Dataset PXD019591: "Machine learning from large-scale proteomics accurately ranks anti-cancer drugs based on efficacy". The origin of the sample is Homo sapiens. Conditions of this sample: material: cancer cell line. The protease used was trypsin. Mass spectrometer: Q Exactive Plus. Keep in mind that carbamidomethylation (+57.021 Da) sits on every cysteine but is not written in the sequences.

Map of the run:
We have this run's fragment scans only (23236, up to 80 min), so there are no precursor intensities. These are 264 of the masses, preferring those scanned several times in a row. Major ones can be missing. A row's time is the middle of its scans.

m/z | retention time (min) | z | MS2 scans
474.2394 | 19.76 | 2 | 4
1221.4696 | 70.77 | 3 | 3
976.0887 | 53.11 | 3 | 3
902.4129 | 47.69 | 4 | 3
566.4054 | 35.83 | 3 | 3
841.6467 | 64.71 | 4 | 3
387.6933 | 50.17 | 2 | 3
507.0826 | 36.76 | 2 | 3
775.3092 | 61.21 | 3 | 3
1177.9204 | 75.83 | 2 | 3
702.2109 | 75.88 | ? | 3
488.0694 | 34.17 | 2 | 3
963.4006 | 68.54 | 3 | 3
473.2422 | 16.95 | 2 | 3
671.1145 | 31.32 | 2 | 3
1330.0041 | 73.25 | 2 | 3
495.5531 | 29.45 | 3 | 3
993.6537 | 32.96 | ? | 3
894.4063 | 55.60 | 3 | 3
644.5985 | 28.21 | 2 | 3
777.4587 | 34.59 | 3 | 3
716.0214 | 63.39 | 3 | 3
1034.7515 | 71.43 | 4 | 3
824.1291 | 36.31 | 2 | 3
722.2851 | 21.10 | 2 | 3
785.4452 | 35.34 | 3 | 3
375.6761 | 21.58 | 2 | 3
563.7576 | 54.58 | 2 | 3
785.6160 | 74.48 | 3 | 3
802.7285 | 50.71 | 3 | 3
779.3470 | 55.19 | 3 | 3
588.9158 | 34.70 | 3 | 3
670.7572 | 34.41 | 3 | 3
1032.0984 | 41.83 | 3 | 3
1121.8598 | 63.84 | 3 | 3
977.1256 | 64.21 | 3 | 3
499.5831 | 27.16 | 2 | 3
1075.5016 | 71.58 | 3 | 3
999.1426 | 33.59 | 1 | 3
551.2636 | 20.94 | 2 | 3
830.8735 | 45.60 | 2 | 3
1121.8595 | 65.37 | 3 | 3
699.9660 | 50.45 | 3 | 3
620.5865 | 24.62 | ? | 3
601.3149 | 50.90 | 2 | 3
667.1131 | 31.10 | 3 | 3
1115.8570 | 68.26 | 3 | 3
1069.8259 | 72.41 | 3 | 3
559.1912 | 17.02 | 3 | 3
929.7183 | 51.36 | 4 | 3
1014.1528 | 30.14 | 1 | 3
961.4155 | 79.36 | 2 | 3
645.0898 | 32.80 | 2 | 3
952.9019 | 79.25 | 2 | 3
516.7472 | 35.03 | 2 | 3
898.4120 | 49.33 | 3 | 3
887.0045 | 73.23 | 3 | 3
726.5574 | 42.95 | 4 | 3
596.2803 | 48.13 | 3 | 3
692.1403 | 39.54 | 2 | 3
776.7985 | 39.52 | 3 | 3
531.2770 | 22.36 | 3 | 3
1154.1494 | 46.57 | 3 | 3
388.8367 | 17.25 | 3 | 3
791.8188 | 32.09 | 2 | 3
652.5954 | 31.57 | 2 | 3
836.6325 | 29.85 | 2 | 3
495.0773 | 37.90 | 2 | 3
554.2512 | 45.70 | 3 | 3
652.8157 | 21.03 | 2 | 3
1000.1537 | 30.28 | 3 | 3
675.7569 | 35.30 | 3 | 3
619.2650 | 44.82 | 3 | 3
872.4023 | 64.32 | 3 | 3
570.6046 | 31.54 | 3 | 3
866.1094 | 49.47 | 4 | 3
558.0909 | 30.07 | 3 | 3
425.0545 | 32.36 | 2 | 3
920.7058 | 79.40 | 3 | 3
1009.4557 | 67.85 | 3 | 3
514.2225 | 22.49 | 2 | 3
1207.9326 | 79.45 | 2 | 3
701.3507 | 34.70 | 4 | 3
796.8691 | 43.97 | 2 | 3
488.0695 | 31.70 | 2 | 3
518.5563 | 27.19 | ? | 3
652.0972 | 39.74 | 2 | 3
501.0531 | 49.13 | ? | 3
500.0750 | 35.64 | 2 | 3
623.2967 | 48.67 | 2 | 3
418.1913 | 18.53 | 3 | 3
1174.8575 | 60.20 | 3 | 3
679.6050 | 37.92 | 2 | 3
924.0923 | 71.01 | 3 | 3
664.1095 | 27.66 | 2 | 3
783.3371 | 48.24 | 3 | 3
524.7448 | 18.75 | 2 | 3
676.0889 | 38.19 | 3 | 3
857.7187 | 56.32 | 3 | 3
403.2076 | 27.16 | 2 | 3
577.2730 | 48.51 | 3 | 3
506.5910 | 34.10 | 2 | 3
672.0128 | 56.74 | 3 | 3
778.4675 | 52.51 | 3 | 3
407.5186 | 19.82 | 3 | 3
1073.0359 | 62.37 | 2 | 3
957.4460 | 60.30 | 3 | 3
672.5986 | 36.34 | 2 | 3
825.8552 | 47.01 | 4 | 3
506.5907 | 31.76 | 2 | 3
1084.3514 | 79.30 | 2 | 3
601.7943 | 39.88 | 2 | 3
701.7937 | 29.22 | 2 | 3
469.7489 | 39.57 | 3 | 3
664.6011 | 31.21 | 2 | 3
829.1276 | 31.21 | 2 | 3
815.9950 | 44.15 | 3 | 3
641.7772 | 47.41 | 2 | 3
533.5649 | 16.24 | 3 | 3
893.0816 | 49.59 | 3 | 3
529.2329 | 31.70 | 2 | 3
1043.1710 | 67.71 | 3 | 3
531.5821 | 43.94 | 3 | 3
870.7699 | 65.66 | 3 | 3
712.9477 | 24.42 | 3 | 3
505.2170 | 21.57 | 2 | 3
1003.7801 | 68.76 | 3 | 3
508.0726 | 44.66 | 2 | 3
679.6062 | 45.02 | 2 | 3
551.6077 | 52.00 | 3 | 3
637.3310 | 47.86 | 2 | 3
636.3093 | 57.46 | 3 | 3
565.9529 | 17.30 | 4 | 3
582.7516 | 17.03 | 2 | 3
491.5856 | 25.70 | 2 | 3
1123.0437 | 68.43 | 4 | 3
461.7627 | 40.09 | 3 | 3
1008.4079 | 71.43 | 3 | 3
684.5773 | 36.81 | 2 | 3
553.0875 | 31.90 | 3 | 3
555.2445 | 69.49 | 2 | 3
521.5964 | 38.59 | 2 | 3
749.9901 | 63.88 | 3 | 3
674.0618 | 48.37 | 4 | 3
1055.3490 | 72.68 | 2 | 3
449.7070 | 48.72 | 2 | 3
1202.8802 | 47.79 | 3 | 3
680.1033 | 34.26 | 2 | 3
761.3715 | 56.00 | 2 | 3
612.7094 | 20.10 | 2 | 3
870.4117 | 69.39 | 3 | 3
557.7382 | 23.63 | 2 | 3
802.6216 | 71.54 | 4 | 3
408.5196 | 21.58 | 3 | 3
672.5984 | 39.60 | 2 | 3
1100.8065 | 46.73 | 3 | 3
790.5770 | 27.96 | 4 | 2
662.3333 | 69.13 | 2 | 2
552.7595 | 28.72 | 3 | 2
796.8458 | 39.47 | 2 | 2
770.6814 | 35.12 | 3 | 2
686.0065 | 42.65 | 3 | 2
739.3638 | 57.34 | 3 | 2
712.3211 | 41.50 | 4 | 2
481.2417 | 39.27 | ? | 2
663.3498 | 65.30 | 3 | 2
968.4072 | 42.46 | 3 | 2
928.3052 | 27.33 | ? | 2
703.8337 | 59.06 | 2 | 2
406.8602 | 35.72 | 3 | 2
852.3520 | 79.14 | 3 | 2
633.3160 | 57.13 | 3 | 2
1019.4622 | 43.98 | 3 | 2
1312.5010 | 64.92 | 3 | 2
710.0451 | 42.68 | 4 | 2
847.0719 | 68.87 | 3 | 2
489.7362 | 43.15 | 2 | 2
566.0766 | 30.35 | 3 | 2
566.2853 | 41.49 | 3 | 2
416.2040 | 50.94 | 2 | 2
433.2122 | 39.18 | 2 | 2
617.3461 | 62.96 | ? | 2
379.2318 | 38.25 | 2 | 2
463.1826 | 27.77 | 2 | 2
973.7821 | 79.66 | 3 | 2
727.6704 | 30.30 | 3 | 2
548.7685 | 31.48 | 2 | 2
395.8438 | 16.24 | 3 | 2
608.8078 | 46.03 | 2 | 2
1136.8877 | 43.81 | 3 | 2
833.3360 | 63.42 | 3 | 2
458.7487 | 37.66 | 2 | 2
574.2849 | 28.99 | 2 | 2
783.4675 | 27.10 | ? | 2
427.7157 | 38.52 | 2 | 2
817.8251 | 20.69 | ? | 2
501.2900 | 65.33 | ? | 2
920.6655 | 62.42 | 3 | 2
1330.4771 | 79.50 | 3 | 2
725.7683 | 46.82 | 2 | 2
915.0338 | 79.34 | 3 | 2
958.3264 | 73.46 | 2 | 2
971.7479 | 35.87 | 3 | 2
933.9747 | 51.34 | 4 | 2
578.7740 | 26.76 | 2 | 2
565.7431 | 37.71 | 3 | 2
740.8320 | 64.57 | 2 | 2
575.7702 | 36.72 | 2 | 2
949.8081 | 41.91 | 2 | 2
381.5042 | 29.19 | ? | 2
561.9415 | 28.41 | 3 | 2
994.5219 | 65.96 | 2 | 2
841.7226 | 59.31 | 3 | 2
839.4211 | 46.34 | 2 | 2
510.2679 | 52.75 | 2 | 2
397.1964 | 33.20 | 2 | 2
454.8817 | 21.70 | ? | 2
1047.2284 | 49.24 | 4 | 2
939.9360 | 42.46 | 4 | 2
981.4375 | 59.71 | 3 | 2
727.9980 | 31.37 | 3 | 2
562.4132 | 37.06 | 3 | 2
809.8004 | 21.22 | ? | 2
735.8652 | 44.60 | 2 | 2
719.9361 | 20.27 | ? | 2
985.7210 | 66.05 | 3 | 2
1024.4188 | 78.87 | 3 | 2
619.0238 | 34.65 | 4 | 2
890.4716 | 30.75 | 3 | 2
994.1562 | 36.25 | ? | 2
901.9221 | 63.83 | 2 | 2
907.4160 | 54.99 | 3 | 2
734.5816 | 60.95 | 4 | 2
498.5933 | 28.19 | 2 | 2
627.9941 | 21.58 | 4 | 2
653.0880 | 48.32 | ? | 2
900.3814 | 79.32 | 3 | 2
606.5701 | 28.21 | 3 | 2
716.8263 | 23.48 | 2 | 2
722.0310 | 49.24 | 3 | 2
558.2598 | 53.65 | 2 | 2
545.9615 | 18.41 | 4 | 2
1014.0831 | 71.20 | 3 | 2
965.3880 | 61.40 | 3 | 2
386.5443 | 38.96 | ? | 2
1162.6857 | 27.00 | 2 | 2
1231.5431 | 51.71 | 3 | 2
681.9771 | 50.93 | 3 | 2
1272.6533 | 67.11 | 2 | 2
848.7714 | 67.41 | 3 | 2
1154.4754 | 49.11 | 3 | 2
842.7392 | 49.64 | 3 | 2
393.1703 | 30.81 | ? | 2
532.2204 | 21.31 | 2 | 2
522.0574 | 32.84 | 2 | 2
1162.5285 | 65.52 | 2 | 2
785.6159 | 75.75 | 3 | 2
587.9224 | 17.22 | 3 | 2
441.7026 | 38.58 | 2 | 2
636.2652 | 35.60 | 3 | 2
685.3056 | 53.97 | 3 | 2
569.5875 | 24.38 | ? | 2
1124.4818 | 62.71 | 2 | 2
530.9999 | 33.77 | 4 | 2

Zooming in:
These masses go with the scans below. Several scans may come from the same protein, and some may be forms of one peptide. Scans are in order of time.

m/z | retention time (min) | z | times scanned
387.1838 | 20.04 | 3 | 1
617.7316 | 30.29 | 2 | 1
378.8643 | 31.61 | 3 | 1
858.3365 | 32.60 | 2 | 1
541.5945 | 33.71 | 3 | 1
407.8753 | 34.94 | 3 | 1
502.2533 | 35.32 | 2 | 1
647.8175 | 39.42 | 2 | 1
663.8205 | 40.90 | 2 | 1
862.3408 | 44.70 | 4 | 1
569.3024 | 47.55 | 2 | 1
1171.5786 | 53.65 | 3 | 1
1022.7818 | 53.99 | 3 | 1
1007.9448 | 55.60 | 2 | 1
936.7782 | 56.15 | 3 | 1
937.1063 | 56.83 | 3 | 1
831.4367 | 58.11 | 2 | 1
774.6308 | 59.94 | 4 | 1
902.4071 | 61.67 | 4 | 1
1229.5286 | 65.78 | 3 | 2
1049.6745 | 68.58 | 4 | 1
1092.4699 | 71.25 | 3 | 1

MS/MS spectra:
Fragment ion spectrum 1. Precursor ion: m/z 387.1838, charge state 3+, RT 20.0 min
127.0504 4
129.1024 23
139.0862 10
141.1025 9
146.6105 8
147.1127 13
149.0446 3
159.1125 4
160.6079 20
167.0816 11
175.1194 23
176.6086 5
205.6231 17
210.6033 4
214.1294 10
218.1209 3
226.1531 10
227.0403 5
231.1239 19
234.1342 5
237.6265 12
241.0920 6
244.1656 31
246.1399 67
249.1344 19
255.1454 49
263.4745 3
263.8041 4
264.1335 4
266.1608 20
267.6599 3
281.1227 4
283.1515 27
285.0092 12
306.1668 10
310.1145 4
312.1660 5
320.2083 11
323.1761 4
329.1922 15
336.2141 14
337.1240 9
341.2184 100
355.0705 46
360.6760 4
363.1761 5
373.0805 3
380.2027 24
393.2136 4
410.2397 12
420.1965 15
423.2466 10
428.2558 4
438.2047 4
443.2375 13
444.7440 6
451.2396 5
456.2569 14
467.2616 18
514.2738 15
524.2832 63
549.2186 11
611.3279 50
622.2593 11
Matched peaks:
* 175.1194 = y1
* 329.1922 = y3
* 443.2375 = y4
* 514.2738 = y5
* 611.3279 = y6
* 306.1668 = y6^2
* 214.1294 = b2
* 549.2186 = b5
* 312.1660 = y3-NH3
* 283.1515 = b3-H3PO4
* 380.2027 = b4-H3PO4
* 451.2396 = b5-H3PO4
Top candidate: RGS(ph)PAPANPGR
Match confidence: secure, 99%
Alternatives: -
Source protein: Ribosomal protein S6 kinase alpha-4 (RPS6KA4, O75676)

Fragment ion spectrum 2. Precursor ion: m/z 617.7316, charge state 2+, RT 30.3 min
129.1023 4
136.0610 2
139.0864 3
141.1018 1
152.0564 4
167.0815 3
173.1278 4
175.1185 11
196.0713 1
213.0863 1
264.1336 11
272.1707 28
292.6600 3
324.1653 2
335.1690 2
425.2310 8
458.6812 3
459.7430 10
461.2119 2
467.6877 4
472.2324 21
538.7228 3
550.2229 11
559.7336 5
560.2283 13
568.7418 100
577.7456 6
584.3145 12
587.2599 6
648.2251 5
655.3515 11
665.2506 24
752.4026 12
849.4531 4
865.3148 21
Matched peaks:
* 175.1185 = y1
* 272.1707 = y2
* 550.2229 = b4
* 665.2506 = b5
* 472.2324 = y4-H3PO4
* 587.2599 = y5-H3PO4
* 648.2251 = b5-NH3
* 865.3148 = b7-H3PO4
* 568.7418 = precursor-H3PO4^2
Top candidate: RDYDDMS(ph)PR
Match confidence: favoured, 80%
Alternatives: -
Source protein: Heterogeneous nuclear ribonucleoprotein K (HNRNPK, P61978), if the peptide is right

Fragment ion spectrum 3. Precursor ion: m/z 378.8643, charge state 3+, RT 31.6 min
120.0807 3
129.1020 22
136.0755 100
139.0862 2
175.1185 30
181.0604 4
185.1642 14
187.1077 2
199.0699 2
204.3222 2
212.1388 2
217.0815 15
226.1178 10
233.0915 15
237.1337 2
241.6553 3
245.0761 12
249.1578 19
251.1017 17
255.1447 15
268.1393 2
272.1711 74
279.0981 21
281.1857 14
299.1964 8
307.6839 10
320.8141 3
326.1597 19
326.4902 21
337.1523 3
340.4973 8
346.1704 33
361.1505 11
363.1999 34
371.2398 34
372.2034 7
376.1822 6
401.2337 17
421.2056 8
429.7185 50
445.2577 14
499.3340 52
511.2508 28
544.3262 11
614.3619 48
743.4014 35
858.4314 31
Matched peaks:
* 175.1185 = y1
* 272.1711 = y2
* 371.2398 = y3
* 499.3340 = y4
* 614.3619 = y5
* 307.6839 = y5^2
* 743.4014 = y6
* 372.2034 = y6^2
* 858.4314 = y7
* 429.7185 = y7^2
* 511.2508 = y8^2
* 255.1447 = y2-NH3
* 241.6553 = y4-NH3^2
* 363.1999 = y6-H2O^2
* 421.2056 = y7-NH3^2
* 249.1578 = a2
* 217.0815 = DE-CO internal
* 245.0761 = DE internal
* 251.1017 = YD-CO internal
* 279.0981 = YD internal
* 136.0755 = immonium Y
Top candidate: LYDEDKVPR
Match confidence: secure, 99%
Alternatives: -
Source protein: Acetyl-CoA carboxylase 1 (ACACA, Q13085)

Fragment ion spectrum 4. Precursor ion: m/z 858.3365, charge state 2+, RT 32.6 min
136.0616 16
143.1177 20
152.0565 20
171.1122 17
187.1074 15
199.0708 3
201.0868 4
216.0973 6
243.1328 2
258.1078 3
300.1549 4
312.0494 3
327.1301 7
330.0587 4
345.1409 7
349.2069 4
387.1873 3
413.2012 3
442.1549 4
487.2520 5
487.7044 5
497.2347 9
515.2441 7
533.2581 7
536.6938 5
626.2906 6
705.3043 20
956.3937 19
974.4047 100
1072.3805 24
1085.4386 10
Matched peaks:
* 349.2069 = y3
* 1072.3805 = y10
* 536.6938 = y10^2
* 171.1122 = b2
* 300.1549 = b3
* 387.1873 = b4
* 515.2441 = b6
* 1085.4386 = b12
* 533.2581 = y5-H3PO4
* 705.3043 = y7-H3PO4
* 974.4047 = y10-H3PO4
* 487.7044 = y10-H3PO4^2
* 497.2347 = b6-H2O
* 143.1177 = a2
* 487.2520 = a6
* 201.0868 = AE internal
* 216.0973 = SGA internal
* 243.1328 = LE internal
* 258.1078 = GAE internal
* 327.1301 = PGDG internal
* 345.1409 = ESGA internal
* 442.1549 = PGDGD internal
Top candidate: GLESGAEPGDGDS(ph)DTTK
Match confidence: probable, 95%
Alternatives: -
Source protein: H/ACA ribonucleoprotein complex subunit DKC1 (DKC1, O60832)

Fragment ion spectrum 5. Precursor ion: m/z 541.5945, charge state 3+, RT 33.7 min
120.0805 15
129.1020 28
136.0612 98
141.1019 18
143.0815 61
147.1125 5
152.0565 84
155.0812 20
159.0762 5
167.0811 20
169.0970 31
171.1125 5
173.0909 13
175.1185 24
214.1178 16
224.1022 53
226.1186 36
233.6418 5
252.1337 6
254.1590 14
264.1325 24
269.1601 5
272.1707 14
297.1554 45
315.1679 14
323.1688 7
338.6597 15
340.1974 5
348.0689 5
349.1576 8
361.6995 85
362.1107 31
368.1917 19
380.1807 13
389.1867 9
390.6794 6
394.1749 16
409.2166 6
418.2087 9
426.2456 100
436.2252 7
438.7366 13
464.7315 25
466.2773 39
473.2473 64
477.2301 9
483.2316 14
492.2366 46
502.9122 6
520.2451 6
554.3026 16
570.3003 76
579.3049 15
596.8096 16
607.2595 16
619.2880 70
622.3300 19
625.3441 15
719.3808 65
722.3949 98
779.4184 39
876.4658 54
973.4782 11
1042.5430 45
Matched peaks:
* 175.1185 = y1
* 272.1707 = y2
* 426.2456 = y4
* 554.3026 = y5
* 625.3441 = y6
* 722.3949 = y7
* 361.6995 = y7^2
* 779.4184 = y8
* 876.4658 = y9
* 438.7366 = y9^2
* 619.2880 = y12^2
* 143.0815 = b2
* 214.1178 = b3
* 315.1679 = b4
* 254.1590 = y2-H2O
* 409.2166 = y4-NH3
* 473.2473 = y10-H3PO4^2
* 1042.5430 = y11-H3PO4
* 570.3003 = y12-H3PO4^2
* 297.1554 = b4-H2O
* 368.1917 = b5-H2O
* 141.1019 = AP-CO internal
* 155.0812 = PG internal
* 169.0970 = AP internal
* 173.0909 = AT internal
* 226.1186 = QP internal
* 252.1337 = PGP internal
* 323.1688 = PGPA internal
* 362.1107 = PPS(ph) internal
Top candidate: AAATAPPS(ph)PGPAQPGPR
Match confidence: secure, 99%
Alternatives: -
Source protein: Sterile alpha motif domain-containing protein 1 (SAMD1, Q6SPF0)

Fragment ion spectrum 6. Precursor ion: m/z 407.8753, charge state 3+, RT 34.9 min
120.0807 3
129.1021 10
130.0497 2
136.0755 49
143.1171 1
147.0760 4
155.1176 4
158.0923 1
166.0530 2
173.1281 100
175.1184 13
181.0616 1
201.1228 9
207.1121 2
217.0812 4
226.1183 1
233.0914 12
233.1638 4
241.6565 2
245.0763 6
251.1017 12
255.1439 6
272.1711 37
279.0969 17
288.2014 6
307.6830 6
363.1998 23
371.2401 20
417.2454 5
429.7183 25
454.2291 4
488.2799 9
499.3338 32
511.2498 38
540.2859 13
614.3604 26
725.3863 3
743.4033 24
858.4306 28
Relative to scan 3, the neutral mass is about 87.03 Da heavier. The peaks in common include that scan's y3, y4, y5, y5^2, y6, y7, y7^2 and y8^2.
Matched peaks:
* 175.1184 = y1
* 272.1711 = y2
* 371.2401 = y3
* 499.3338 = y4
* 614.3604 = y5
* 307.6830 = y5^2
* 743.4033 = y6
* 858.4306 = y7
* 429.7183 = y7^2
* 511.2498 = y8^2
* 201.1228 = b2
* 158.0923 = y1-NH3
* 255.1439 = y2-NH3
* 241.6565 = y4-NH3^2
* 725.3863 = y6-H2O
* 363.1998 = y6-H2O^2
* 173.1281 = a2
* 217.0812 = DE-CO internal
* 245.0763 = DE internal
* 251.1017 = YD-CO internal
* 279.0969 = YD internal
* 136.0755 = immonium Y
Top candidate: SLYDEDKVPR
Match confidence: secure, 99%
Alternatives: -
Source protein: Acetyl-CoA carboxylase 1 (ACACA, Q13085)

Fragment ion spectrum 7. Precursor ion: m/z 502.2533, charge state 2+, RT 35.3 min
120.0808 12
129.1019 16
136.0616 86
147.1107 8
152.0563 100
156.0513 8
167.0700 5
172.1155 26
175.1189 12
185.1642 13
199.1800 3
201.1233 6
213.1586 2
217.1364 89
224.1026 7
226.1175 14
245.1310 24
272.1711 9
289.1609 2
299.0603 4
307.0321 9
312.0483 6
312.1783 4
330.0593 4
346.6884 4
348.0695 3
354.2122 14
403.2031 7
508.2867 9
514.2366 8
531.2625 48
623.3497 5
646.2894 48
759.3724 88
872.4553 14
Matched peaks:
* 175.1189 = y1
* 289.1609 = y2
* 403.2031 = y3
* 531.2625 = y4
* 646.2894 = y5
* 759.3724 = y6
* 872.4553 = y7
* 245.1310 = b2
* 514.2366 = y4-NH3
* 217.1364 = a2
Top candidate: MLLDQNNR
Match confidence: secure, 99%
Alternatives: -
Source protein: TNF receptor-associated factor 2 (TRAF2, Q12933) (or a close relative)

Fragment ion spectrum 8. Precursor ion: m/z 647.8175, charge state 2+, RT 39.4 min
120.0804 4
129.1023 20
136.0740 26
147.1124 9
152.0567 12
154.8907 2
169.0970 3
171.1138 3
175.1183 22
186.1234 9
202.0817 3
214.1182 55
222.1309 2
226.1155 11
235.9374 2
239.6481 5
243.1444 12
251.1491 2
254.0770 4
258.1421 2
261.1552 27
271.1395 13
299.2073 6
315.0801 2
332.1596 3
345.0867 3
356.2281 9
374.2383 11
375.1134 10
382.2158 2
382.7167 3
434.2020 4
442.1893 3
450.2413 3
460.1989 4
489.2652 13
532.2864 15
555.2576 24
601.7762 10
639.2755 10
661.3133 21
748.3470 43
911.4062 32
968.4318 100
Matched peaks:
* 147.1124 = y1
* 261.1552 = y2
* 374.2383 = y3
* 489.2652 = y4
* 661.3133 = y6
* 748.3470 = y7
* 911.4062 = y8
* 968.4318 = y9
* 214.1182 = b3
* 129.1023 = y1-H2O
* 243.1444 = y2-H2O
* 356.2281 = y3-H2O
* 186.1234 = a3
* 171.1138 = IG internal
* 375.1134 = SGDD internal
* 136.0740 = immonium Y
Top candidate: GGVIGYSGDDINK
Match confidence: secure, 99%
Alternatives: -
Source protein: Dolichyl-diphosphooligosaccharide--protein glycosyltransferase subunit STT3B (STT3B, Q8TCJ2)

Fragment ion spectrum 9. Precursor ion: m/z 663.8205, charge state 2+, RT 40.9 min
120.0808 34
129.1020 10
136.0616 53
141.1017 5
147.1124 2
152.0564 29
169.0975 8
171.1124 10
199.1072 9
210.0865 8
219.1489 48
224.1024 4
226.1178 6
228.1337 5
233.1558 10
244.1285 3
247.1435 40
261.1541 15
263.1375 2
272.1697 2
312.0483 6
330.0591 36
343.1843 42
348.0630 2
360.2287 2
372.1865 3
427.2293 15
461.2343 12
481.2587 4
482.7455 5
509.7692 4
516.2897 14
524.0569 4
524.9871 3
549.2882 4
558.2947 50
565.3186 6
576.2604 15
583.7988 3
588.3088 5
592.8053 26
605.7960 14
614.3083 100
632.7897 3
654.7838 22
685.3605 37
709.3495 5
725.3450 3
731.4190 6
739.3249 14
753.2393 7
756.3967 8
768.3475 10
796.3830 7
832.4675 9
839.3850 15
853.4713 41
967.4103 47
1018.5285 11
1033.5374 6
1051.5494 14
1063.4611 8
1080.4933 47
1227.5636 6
Matched peaks:
* 147.1124 = y1
* 261.1541 = y2
* 461.2343 = y4
* 576.2604 = y5
* 739.3249 = y6
* 967.4103 = y8
* 1080.4933 = y9
* 1227.5636 = y10
* 247.1435 = b2
* 360.2287 = b3
* 588.3088 = b5
* 129.1020 = y1-H2O
* 244.1285 = y2-NH3
* 372.1865 = y3-H2O
* 1063.4611 = y9-NH3
* 219.1489 = a2
* 120.0808 = immonium F
Top candidate: VFLNNYDAENK
Match confidence: secure, 99%
Alternatives: -
Source protein: Myeloblastin (PRTN3, P24158)

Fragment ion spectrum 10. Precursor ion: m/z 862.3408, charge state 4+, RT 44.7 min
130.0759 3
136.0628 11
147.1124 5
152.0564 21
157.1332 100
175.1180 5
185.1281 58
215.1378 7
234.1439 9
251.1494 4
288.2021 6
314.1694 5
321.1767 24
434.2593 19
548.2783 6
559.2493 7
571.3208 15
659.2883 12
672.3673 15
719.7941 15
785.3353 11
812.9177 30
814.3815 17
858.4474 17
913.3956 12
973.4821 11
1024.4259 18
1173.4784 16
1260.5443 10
Matched peaks:
* 147.1124 = y1
* 234.1439 = y2
* 321.1767 = y3
* 434.2593 = y4
* 571.3208 = y5
* 672.3673 = y6
* 858.4474 = y7
* 973.4821 = y8
* 1260.5443 = y11
* 659.2883 = y12^2
* 185.1281 = b2
* 314.1694 = b3
* 157.1332 = a2
* 251.1494 = HL internal
Top candidate: ALESEGRPEEQMES(ph)DNCSGGDDDWTHLSSK
Match confidence: uncertain, 40%
Alternatives: ALES(ph)EGRPEEQMESDNCSGGDDDWTHLSSK - outside chance, 25%; ALESEGRPEEQMESDNCS(ph)GGDDDWTHLSSK - outside chance, 25%
The peaks do not settle the modification site.
Source protein: Sequestosome-1 (SQSTM1, Q13501)

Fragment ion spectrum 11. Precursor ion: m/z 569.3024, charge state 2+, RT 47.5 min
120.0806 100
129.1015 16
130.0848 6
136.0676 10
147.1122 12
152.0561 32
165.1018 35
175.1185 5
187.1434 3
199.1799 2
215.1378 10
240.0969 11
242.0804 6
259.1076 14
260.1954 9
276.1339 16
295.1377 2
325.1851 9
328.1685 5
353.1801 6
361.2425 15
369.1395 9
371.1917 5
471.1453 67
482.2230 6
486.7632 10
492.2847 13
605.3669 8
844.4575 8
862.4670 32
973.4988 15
Matched peaks:
* 147.1122 = y1
* 260.1954 = y2
* 361.2425 = y3
* 492.2847 = y4
* 605.3669 = y5
* 862.4670 = y7
* 276.1339 = b2
* 129.1015 = y1-H2O
* 130.0848 = y1-NH3
* 844.4575 = y7-H2O
* 486.7632 = y8-H2O^2
* 259.1076 = b2-NH3
* 187.1434 = TL-CO internal
* 215.1378 = TL internal
* 353.1801 = EQL-H2O internal
* 371.1917 = EQL internal
* 120.0806 = immonium F
Top candidate: FQEQLMTLK
Match confidence: secure, 99%
Alternatives: -
Source protein: Nuclear mitotic apparatus protein 1 (NUMA1, Q14980)

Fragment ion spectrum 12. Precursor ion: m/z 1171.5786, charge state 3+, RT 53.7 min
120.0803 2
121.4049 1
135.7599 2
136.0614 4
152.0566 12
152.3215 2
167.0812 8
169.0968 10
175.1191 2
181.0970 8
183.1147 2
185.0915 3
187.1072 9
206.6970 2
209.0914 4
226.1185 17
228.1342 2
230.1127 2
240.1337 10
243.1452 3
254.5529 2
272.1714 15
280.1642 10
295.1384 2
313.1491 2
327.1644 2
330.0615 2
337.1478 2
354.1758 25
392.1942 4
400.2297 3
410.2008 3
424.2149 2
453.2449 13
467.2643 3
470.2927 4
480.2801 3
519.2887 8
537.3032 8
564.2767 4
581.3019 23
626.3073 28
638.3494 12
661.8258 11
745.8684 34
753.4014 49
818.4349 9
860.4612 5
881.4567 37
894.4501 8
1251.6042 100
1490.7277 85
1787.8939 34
Matched peaks:
* 175.1191 = y1
* 272.1714 = y2
* 400.2297 = y3
* 753.4014 = y6
* 881.4567 = y7
* 1251.6042 = y11
* 626.3073 = y11^2
* 661.8258 = y12^2
* 1490.7277 = y14
* 745.8684 = y14^2
* 1787.8939 = y17
* 894.4501 = y17^2
* 230.1127 = b2
* 327.1644 = b3
* 410.2008 = b4-H3PO4
* 167.0812 = PS-H2O internal
* 169.0968 = PA internal
* 185.0915 = PS internal
* 226.1185 = PQ internal
* 228.1342 = QV internal
* 240.1337 = PAA internal
* 295.1384 = QPS-H2O internal
* 313.1491 = QPS internal
* 354.1758 = PQQ internal
* 424.2149 = PAAPS internal
* 453.2449 = PQQV internal
* 537.3032 = PSLPAA internal
* 581.3019 = PQQVQ internal
* 638.3494 = PPTTQL internal
Top candidate: QTPT(ph)PPTTQLPQQVQPSLPAAPSADQPQQQPR
Match confidence: favoured, 70%
Alternatives: QTPTPPTT(ph)QLPQQVQPSLPAAPSADQPQQQPR - outside chance, 10%; QTPTPPT(ph)TQLPQQVQPSLPAAPSADQPQQQPR - outside chance, 5%
The peaks do not settle the modification site.
Source protein: Histone acetyltransferase p300 (EP300, Q09472)

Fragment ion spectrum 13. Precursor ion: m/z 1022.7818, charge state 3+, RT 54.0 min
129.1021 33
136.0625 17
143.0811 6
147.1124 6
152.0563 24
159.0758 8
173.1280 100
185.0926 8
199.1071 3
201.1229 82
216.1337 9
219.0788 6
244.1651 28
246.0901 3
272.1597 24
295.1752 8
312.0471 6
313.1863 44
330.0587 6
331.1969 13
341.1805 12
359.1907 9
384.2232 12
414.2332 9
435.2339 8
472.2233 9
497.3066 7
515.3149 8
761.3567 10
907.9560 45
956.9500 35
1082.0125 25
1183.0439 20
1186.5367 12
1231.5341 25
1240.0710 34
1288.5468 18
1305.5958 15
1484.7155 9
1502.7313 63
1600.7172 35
Matched peaks:
* 147.1124 = y1
* 244.1651 = y2
* 1186.5367 = y10
* 1600.7172 = y14
* 956.9500 = y17^2
* 201.1229 = b2
* 272.1597 = b3
* 359.1907 = b4
* 129.1021 = y1-H2O
* 313.1863 = y3-H3PO4
* 384.2232 = y4-H3PO4
* 497.3066 = y5-H3PO4
* 1502.7313 = y14-H3PO4
* 907.9560 = y17-H3PO4^2
* 1082.0125 = y20-H3PO4^2
* 1183.0439 = y22-H3PO4^2
* 1240.0710 = y23-H3PO4^2
* 1305.5958 = y24-H3PO4^2
* 341.1805 = b4-H2O
* 472.2233 = b5-H2O
* 173.1280 = a2
* 331.1969 = a4
* 159.0758 = AS internal
* 185.0926 = PS internal
* 199.1071 = TP internal
* 216.1337 = SK internal
* 219.0788 = SM internal
* 246.0901 = MN internal
* 414.2332 = TPSK internal
Top candidate: SLASMNSDCSTPSKPTSESFDLELAS(ph)PK
Match confidence: probable, 85%
Alternatives: SLASMNSDCSTPSKPTSES(ph)FDLELASPK - outside chance, 10%
The peaks do not settle the modification site.
Source protein: Dedicator of cytokinesis protein 2 (DOCK2, Q92608)

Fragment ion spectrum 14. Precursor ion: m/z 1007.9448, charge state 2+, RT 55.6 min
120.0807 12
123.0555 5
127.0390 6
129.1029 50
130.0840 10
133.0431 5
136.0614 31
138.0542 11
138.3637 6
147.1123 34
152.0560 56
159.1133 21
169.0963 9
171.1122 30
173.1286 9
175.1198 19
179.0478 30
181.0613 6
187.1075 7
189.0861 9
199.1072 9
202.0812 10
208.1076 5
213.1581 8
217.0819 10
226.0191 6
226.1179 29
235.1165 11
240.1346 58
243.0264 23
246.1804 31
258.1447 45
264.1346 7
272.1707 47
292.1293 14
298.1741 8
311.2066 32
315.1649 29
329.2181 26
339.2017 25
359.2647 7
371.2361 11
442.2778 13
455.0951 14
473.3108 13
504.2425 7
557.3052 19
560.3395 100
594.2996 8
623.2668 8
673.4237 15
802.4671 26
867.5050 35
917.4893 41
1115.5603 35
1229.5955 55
Matched peaks:
* 147.1123 = y1
* 246.1804 = y2
* 359.2647 = y3
* 473.3108 = y4
* 560.3395 = y5
* 673.4237 = y6
* 802.4671 = y7
* 917.4893 = y8
* 171.1122 = b2
* 258.1447 = b3
* 129.1029 = y1-H2O
* 130.0840 = y1-NH3
* 1115.5603 = y10-H3PO4
* 1229.5955 = y11-H3PO4
* 240.1346 = b3-H2O
* 339.2017 = b4-H2O
* 159.1133 = SV-CO internal
* 169.0963 = SV-H2O internal
* 187.1075 = SV internal
* 189.0861 = SE-CO internal
* 202.0812 = SN internal
* 213.1581 = LV internal
* 217.0819 = SE internal
* 315.1649 = ISN internal
Top candidate: IGSVSEDNS(ph)EDEISNLVK
Match confidence: secure, 98%
Alternatives: -
Source protein: Acetyl-CoA carboxylase 1 (ACACA, Q13085)

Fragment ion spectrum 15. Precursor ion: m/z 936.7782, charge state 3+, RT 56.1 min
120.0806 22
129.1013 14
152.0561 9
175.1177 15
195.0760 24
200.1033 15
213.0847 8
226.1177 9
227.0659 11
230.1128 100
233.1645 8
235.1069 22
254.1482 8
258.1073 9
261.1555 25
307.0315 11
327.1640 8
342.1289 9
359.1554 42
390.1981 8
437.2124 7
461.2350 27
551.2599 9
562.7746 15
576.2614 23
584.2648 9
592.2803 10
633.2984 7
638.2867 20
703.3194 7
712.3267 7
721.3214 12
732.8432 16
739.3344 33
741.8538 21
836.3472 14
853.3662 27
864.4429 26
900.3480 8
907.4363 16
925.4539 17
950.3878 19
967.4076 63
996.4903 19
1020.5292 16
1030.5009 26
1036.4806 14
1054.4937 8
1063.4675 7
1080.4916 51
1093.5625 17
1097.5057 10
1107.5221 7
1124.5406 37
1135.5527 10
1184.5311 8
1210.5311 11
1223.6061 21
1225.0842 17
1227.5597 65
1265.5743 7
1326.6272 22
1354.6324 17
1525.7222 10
Compared with scan 9, this peptide measures about 1481.69 Da heavier. The peaks in common include that scan's y2, y4, y5, y8, y9 and y10.
Matched peaks:
* 261.1555 = y2
* 390.1981 = y3
* 461.2350 = y4
* 576.2614 = y5
* 853.3662 = y7
* 967.4076 = y8
* 1080.4916 = y9
* 1227.5597 = y10
* 1326.6272 = y11
* 1525.7222 = y13
* 230.1128 = b2
* 359.1554 = b3
* 1097.5057 = b9
* 1184.5311 = b10
* 1354.6324 = b12
* 741.8538 = b13^2
* 129.1013 = y1-H2O
* 721.3214 = y6-H2O
* 836.3472 = y7-NH3
* 950.3878 = y8-NH3
* 1063.4675 = y9-NH3
* 1210.5311 = y10-NH3
* 213.0847 = b2-NH3
* 342.1289 = b3-NH3
* 633.2984 = b11-H2O^2
* 732.8432 = b13-H2O^2
* 200.1033 = AQ internal
* 235.1069 = FS internal
* 258.1073 = QE internal
* 327.1640 = PTQ internal
* 592.2803 = PTQQH internal
* 120.0806 = immonium F
Top candidate: TQEPTQQHFSVAQVFLNNYDAENK
Match confidence: secure, 99%
Alternatives: -
Source protein: Myeloblastin (PRTN3, P24158)

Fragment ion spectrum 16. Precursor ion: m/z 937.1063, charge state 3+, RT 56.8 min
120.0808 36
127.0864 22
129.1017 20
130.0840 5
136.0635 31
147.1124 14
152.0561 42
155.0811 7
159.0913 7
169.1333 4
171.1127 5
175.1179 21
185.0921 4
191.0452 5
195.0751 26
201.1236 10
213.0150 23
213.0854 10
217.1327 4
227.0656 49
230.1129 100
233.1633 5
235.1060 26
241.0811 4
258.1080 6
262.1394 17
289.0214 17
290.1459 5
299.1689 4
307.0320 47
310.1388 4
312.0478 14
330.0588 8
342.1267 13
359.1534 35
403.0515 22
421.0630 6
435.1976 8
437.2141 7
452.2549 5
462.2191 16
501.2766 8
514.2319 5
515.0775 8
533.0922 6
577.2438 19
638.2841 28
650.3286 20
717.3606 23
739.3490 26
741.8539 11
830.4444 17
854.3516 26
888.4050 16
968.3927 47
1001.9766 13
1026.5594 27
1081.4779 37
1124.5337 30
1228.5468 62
Relative to scan 15, this peptide measures about 0.98 Da heavier. Shared peaks include scan 15's b2, b3 and b13^2. Shifted by that mass: scan 15's y2 to 262.1394, y4 to 462.2191, y5 to 577.2438, y7 to 854.3516, y8 to 968.3927.
Matched peaks:
* 147.1124 = y1
* 262.1394 = y2
* 462.2191 = y4
* 577.2438 = y5
* 854.3516 = y7
* 968.3927 = y8
* 1081.4779 = y9
* 1228.5468 = y10
* 230.1129 = b2
* 359.1534 = b3
* 741.8539 = b13^2
* 129.1017 = y1-H2O
* 130.0840 = y1-NH3
* 213.0854 = b2-NH3
* 342.1267 = b3-NH3
* 299.1689 = VAQ internal
* 739.3490 = PTQQHF internal
* 120.0808 = immonium F
Top candidate: TQEPTQQHFSVAQVFLNNYDAEN(deam)K
Match confidence: probable, 90%
Alternatives: -
Source protein: Myeloblastin (PRTN3, P24158)

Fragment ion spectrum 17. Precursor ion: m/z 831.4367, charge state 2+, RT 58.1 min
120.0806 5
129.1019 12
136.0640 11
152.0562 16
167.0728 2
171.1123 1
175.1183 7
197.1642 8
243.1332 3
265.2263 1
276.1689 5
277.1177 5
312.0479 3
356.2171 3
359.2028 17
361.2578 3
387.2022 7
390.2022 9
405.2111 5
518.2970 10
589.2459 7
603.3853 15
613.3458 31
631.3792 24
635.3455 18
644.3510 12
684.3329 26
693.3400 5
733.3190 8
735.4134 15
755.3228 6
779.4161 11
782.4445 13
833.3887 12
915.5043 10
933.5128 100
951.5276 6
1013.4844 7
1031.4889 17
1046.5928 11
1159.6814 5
Matched peaks:
* 175.1183 = y1
* 359.2028 = y3
* 833.3887 = y7
* 1031.4889 = y9
* 276.1689 = b2
* 405.2111 = b3
* 518.2970 = b4
* 631.3792 = b5
* 735.4134 = y7-H3PO4
* 933.5128 = y9-H3PO4
* 1013.4844 = y9-H2O
* 1046.5928 = y10-H3PO4
* 1159.6814 = y11-H3PO4
* 387.2022 = b3-H2O
* 603.3853 = a5
* 782.4445 = precursor-H3PO4^2
* 243.1332 = EL internal
* 277.1177 = FE internal
* 356.2171 = ELL internal
* 390.2022 = FEL internal
* 120.0806 = immonium F
Top candidate: KFELLPTPPLS(ph)PSR
Match confidence: secure, 98%
Alternatives: -
Source protein: Myc proto-oncogene protein (MYC, P01106) (or a close relative)

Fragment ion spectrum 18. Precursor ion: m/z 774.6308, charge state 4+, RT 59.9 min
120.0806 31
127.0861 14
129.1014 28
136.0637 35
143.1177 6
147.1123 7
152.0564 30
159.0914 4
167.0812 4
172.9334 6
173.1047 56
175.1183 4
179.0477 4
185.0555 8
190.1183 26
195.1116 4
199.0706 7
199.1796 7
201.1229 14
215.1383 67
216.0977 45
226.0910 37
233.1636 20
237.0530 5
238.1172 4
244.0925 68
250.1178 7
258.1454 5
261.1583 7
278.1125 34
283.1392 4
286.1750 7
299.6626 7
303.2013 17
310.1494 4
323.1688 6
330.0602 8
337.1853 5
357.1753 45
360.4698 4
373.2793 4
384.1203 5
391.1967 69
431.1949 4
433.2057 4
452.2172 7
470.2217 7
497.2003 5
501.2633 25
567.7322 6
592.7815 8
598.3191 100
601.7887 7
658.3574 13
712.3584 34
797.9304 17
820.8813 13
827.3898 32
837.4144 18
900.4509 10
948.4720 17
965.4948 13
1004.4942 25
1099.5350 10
Matched peaks:
* 147.1123 = y1
* 501.2633 = y4
* 299.6626 = y5^2
* 712.3584 = y6
* 827.3898 = y7
* 244.0925 = b2
* 357.1753 = b3
* 598.3191 = b5
* 129.1014 = y1-H2O
* 258.1454 = y2-H2O
* 965.4948 = b17-H3PO4^2
* 216.0977 = a2
* 323.1688 = PPQ internal
Top candidate: NEILQGKLSQLEEHLS(ph)QLQDNPPQEK
Match confidence: uncertain, 60%
Alternatives: NEILQGKLS(ph)QLEEHLSQLQDNPPQEK - outside chance, 30%
The peaks do not settle the modification site.
Source protein: Nuclear mitotic apparatus protein 1 (NUMA1, Q14980)

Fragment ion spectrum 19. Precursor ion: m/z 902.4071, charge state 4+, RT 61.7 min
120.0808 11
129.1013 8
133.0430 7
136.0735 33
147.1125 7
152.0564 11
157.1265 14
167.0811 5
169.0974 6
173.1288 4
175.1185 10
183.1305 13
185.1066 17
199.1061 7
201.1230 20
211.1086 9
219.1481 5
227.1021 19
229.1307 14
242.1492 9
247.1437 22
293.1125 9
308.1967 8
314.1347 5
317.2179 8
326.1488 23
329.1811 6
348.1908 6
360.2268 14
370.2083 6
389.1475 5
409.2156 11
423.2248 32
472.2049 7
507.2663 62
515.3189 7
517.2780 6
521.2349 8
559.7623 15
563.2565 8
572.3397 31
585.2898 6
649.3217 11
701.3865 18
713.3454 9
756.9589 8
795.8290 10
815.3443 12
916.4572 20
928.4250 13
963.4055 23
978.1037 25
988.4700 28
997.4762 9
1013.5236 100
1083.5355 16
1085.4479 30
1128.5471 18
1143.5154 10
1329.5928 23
Matched peaks:
* 147.1125 = y1
* 317.2179 = y3
* 515.3189 = y5
* 572.3397 = y6
* 701.3865 = y7
* 1013.5236 = y10
* 507.2663 = y10^2
* 1128.5471 = y11
* 815.3443 = b8
* 928.4250 = b9
* 1143.5154 = b11
* 129.1013 = y1-H2O
* 997.4762 = y20-H3PO4^2
* 211.1086 = b2-H2O
* 201.1230 = a2
* 329.1811 = LQS internal
* 472.2049 = PSTGE internal
* 585.2898 = PSTGEL internal
Top candidate: EVDPSTGELQSLQMPES(ph)EGPSSLDPSQEGPTGLK
Match confidence: uncertain, 40%
Alternatives: EVDPSTGELQSLQMPESEGPS(ph)SLDPSQEGPTGLK - outside chance, 25%; EVDPSTGELQSLQMPESEGPSS(ph)LDPSQEGPTGLK - outside chance, 15%; EVDPSTGELQS(ph)LQMPESEGPSSLDPSQEGPTGLK - outside chance, 5%
The peaks do not settle the modification site.
Source protein: Sequestosome-1 (SQSTM1, Q13501)

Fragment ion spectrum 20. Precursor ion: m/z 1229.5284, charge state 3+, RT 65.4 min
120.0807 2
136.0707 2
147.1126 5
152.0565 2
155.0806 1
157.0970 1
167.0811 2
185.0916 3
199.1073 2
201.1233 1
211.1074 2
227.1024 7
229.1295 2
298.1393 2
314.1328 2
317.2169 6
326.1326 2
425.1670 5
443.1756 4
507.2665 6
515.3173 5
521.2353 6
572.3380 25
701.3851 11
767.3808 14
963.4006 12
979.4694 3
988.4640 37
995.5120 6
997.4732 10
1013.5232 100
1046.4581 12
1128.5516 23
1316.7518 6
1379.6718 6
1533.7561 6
Matched peaks:
* 147.1126 = y1
* 317.2169 = y3
* 515.3173 = y5
* 572.3380 = y6
* 701.3851 = y7
* 1013.5232 = y10
* 507.2665 = y10^2
* 1128.5516 = y11
* 1046.4581 = y20^2
* 995.5120 = y10-H2O
* 997.4732 = y20-H3PO4^2
* 211.1074 = b2-H2O
* 326.1326 = b3-H2O
* 201.1233 = a2
* 155.0806 = GP internal
* 157.0970 = PS-CO internal
* 167.0811 = PS-H2O internal
* 185.0916 = PS internal
* 199.1073 = PT internal
* 227.1024 = PE internal
* 314.1328 = PES internal
* 443.1756 = PESE internal
Top candidate: EVDPS(ph)TGELQSLQMPESEGPSS(ph)LDPSQEGPTGLK
Match confidence: outside chance, 10%
Alternatives: EVDPS(ph)TGELQSLQMPESEGPS(ph)SLDPSQEGPTGLK - outside chance, 10%; EVDPSTGELQS(ph)LQMPESEGPSS(ph)LDPSQEGPTGLK - outside chance, 5%; EVDPS(ph)TGELQSLQMPES(ph)EGPSSLDPSQEGPTGLK - outside chance, 5%
The peaks do not settle the modification site.
Source protein: Sequestosome-1 (SQSTM1, Q13501), if the peptide is right

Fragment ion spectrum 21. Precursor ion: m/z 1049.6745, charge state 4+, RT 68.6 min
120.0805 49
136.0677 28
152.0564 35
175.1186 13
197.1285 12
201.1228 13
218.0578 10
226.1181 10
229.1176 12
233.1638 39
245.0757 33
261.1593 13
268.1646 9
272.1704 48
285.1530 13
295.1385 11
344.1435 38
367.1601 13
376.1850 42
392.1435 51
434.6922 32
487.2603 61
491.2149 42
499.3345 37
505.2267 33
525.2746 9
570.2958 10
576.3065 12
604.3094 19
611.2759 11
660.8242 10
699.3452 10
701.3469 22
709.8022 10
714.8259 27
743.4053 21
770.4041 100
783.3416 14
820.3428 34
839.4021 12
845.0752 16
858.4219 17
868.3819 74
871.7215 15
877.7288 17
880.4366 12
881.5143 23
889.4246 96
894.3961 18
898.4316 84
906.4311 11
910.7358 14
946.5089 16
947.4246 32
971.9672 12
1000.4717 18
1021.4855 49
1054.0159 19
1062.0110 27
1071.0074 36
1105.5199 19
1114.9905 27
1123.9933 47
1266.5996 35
Matched peaks:
* 175.1186 = y1
* 272.1704 = y2
* 499.3345 = y4
* 743.4053 = y6
* 858.4219 = y7
* 1021.4855 = y8
* 947.4246 = y16^2
* 261.1593 = b2
* 376.1850 = b3
* 505.2267 = b4
* 898.4316 = y16-H3PO4^2
* 971.9672 = y17-H3PO4^2
* 1071.0074 = y19-H3PO4^2
* 233.1638 = a2
* 344.1435 = DEV internal
* 392.1435 = FDE internal
* 491.2149 = FDEV internal
* 120.0805 = immonium F
Top candidate: IFDEVMGCFSDS(ph)PPQS(ph)PTFPEAGHTS(ph)LYDEDKVPR
Match confidence: outside chance, 30%
Alternatives: IFDEVMGCFSDS(ph)PPQS(ph)PTFPEAGHT(ph)SLYDEDKVPR - outside chance, 25%; IFDEVMGCFS(ph)DSPPQS(ph)PTFPEAGHTS(ph)LYDEDKVPR - outside chance, 10%; IFDEVMGCFS(ph)DS(ph)PPQSPTFPEAGHTS(ph)LYDEDKVPR - outside chance, 5%
The peaks do not settle the modification site.
Source protein: Acetyl-CoA carboxylase 1 (ACACA, Q13085), if the peptide is right

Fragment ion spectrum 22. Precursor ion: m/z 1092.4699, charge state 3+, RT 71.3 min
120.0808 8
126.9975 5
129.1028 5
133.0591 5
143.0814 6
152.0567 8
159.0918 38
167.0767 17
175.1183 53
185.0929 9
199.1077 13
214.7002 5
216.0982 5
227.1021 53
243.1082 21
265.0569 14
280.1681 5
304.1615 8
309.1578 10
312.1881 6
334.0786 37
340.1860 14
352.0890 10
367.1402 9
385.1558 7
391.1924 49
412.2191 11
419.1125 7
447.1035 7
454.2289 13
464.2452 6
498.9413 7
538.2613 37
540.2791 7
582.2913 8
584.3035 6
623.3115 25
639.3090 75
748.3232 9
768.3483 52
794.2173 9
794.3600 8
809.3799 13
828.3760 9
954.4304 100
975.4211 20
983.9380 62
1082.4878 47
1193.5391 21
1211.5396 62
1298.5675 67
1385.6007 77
Matched peaks:
* 175.1183 = y1
* 304.1615 = y2
* 391.1924 = y3
* 538.2613 = y4
* 639.3090 = y5
* 768.3483 = y6
* 954.4304 = y7
* 1082.4878 = y8
* 1211.5396 = y9
* 1298.5675 = y10
* 1385.6007 = y11
* 983.9380 = y16^2
* 265.0569 = b2
* 352.0890 = b3
* 748.3232 = y12-H2O^2
* 975.4211 = y16-NH3^2
* 334.0786 = b3-H2O
* 385.1558 = b4-H3PO4
* 185.0929 = PS internal
* 199.1077 = PE-CO internal
* 216.0982 = QS internal
* 227.1021 = PE internal
* 243.1082 = NQ internal
* 340.1860 = PEL internal
* 412.2191 = PSLN internal
* 454.2289 = PELN internal
* 540.2791 = PSLNQ internal
* 582.2913 = PELNQ internal
* 120.0808 = immonium F
* 159.0918 = immonium W
Top candidate: S(ph)PSMPSLNQTWPELNQSSEQWETFSER
Match confidence: favoured, 75%
Alternatives: SPS(ph)MPSLNQTWPELNQSSEQWETFSER - outside chance, 15%; SPSMPS(ph)LNQTWPELNQSSEQWETFSER - outside chance, 5%
The peaks do not settle the modification site.
Source protein: RalBP1-associated Eps domain-containing protein 1 (REPS1, Q96D71)

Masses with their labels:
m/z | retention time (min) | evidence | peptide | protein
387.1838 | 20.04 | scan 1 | RGS(ph)PAPANPGR | RPS6KA4
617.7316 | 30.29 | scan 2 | RDYDDMS(ph)PR (uncertain) | HNRNPK, if the peptide is right
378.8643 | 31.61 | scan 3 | LYDEDKVPR | ACACA
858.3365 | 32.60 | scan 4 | GLESGAEPGDGDS(ph)DTTK | DKC1
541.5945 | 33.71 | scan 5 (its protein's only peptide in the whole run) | AAATAPPS(ph)PGPAQPGPR | SAMD1 (rests on one peptide)
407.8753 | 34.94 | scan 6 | SLYDEDKVPR | ACACA
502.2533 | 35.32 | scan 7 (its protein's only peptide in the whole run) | MLLDQNNR | TRAF2 (or a close relative) (rests on one peptide)
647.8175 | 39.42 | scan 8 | GGVIGYSGDDINK | STT3B
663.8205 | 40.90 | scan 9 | VFLNNYDAENK | PRTN3
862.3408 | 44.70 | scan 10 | ALESEGRPEEQMES(ph)DNCSGGDDDWTHLSSK (site uncertain) | SQSTM1
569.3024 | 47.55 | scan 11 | FQEQLMTLK | NUMA1
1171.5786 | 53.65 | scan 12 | QTPT(ph)PPTTQLPQQVQPSLPAAPSADQPQQQPR (site uncertain) | EP300
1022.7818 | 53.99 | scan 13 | SLASMNSDCSTPSKPTSESFDLELAS(ph)PK (site uncertain) | DOCK2
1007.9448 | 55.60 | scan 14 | IGSVSEDNS(ph)EDEISNLVK | ACACA
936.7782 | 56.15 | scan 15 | TQEPTQQHFSVAQVFLNNYDAENK | PRTN3
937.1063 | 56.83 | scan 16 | TQEPTQQHFSVAQVFLNNYDAEN(deam)K | PRTN3
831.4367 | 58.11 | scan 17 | KFELLPTPPLS(ph)PSR | MYC (or a close relative)
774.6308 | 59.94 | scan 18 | NEILQGKLSQLEEHLS(ph)QLQDNPPQEK (site uncertain) | NUMA1
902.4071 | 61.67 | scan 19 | EVDPSTGELQSLQMPES(ph)EGPSSLDPSQEGPTGLK (site uncertain) | SQSTM1
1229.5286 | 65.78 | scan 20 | EVDPS(ph)TGELQSLQMPESEGPSS(ph)LDPSQEGPTGLK (only a guess) | SQSTM1, if the peptide is right
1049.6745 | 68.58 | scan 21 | IFDEVMGCFSDS(ph)PPQS(ph)PTFPEAGHTS(ph)LYDEDKVPR (only a guess) | ACACA, if the peptide is right
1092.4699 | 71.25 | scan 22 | S(ph)PSMPSLNQTWPELNQSSEQWETFSER (site uncertain) | REPS1

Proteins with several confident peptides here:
- Scans 3, 6 and 14: 3 peptides of Acetyl-CoA carboxylase 1 (ACACA, Q13085). These scans cover residues 21-38 and 1273-1282 of its 2346 residues. Scan 21 may belong here too.
- Scans 9, 15 and 16: 2 peptides of Myeloblastin (PRTN3, P24158). These scans cover residues 92-115 of its 256 residues.
- Scans 10 and 19: 2 peptides of Sequestosome-1 (SQSTM1, Q13501). These scans cover residues 315-378 of its 440 residues. Scan 20 may belong here too.
- Scans 11 and 18: 2 peptides of Nuclear mitotic apparatus protein 1 (NUMA1, Q14980). These scans cover residues 380-405 and 831-839 of its 2115 residues.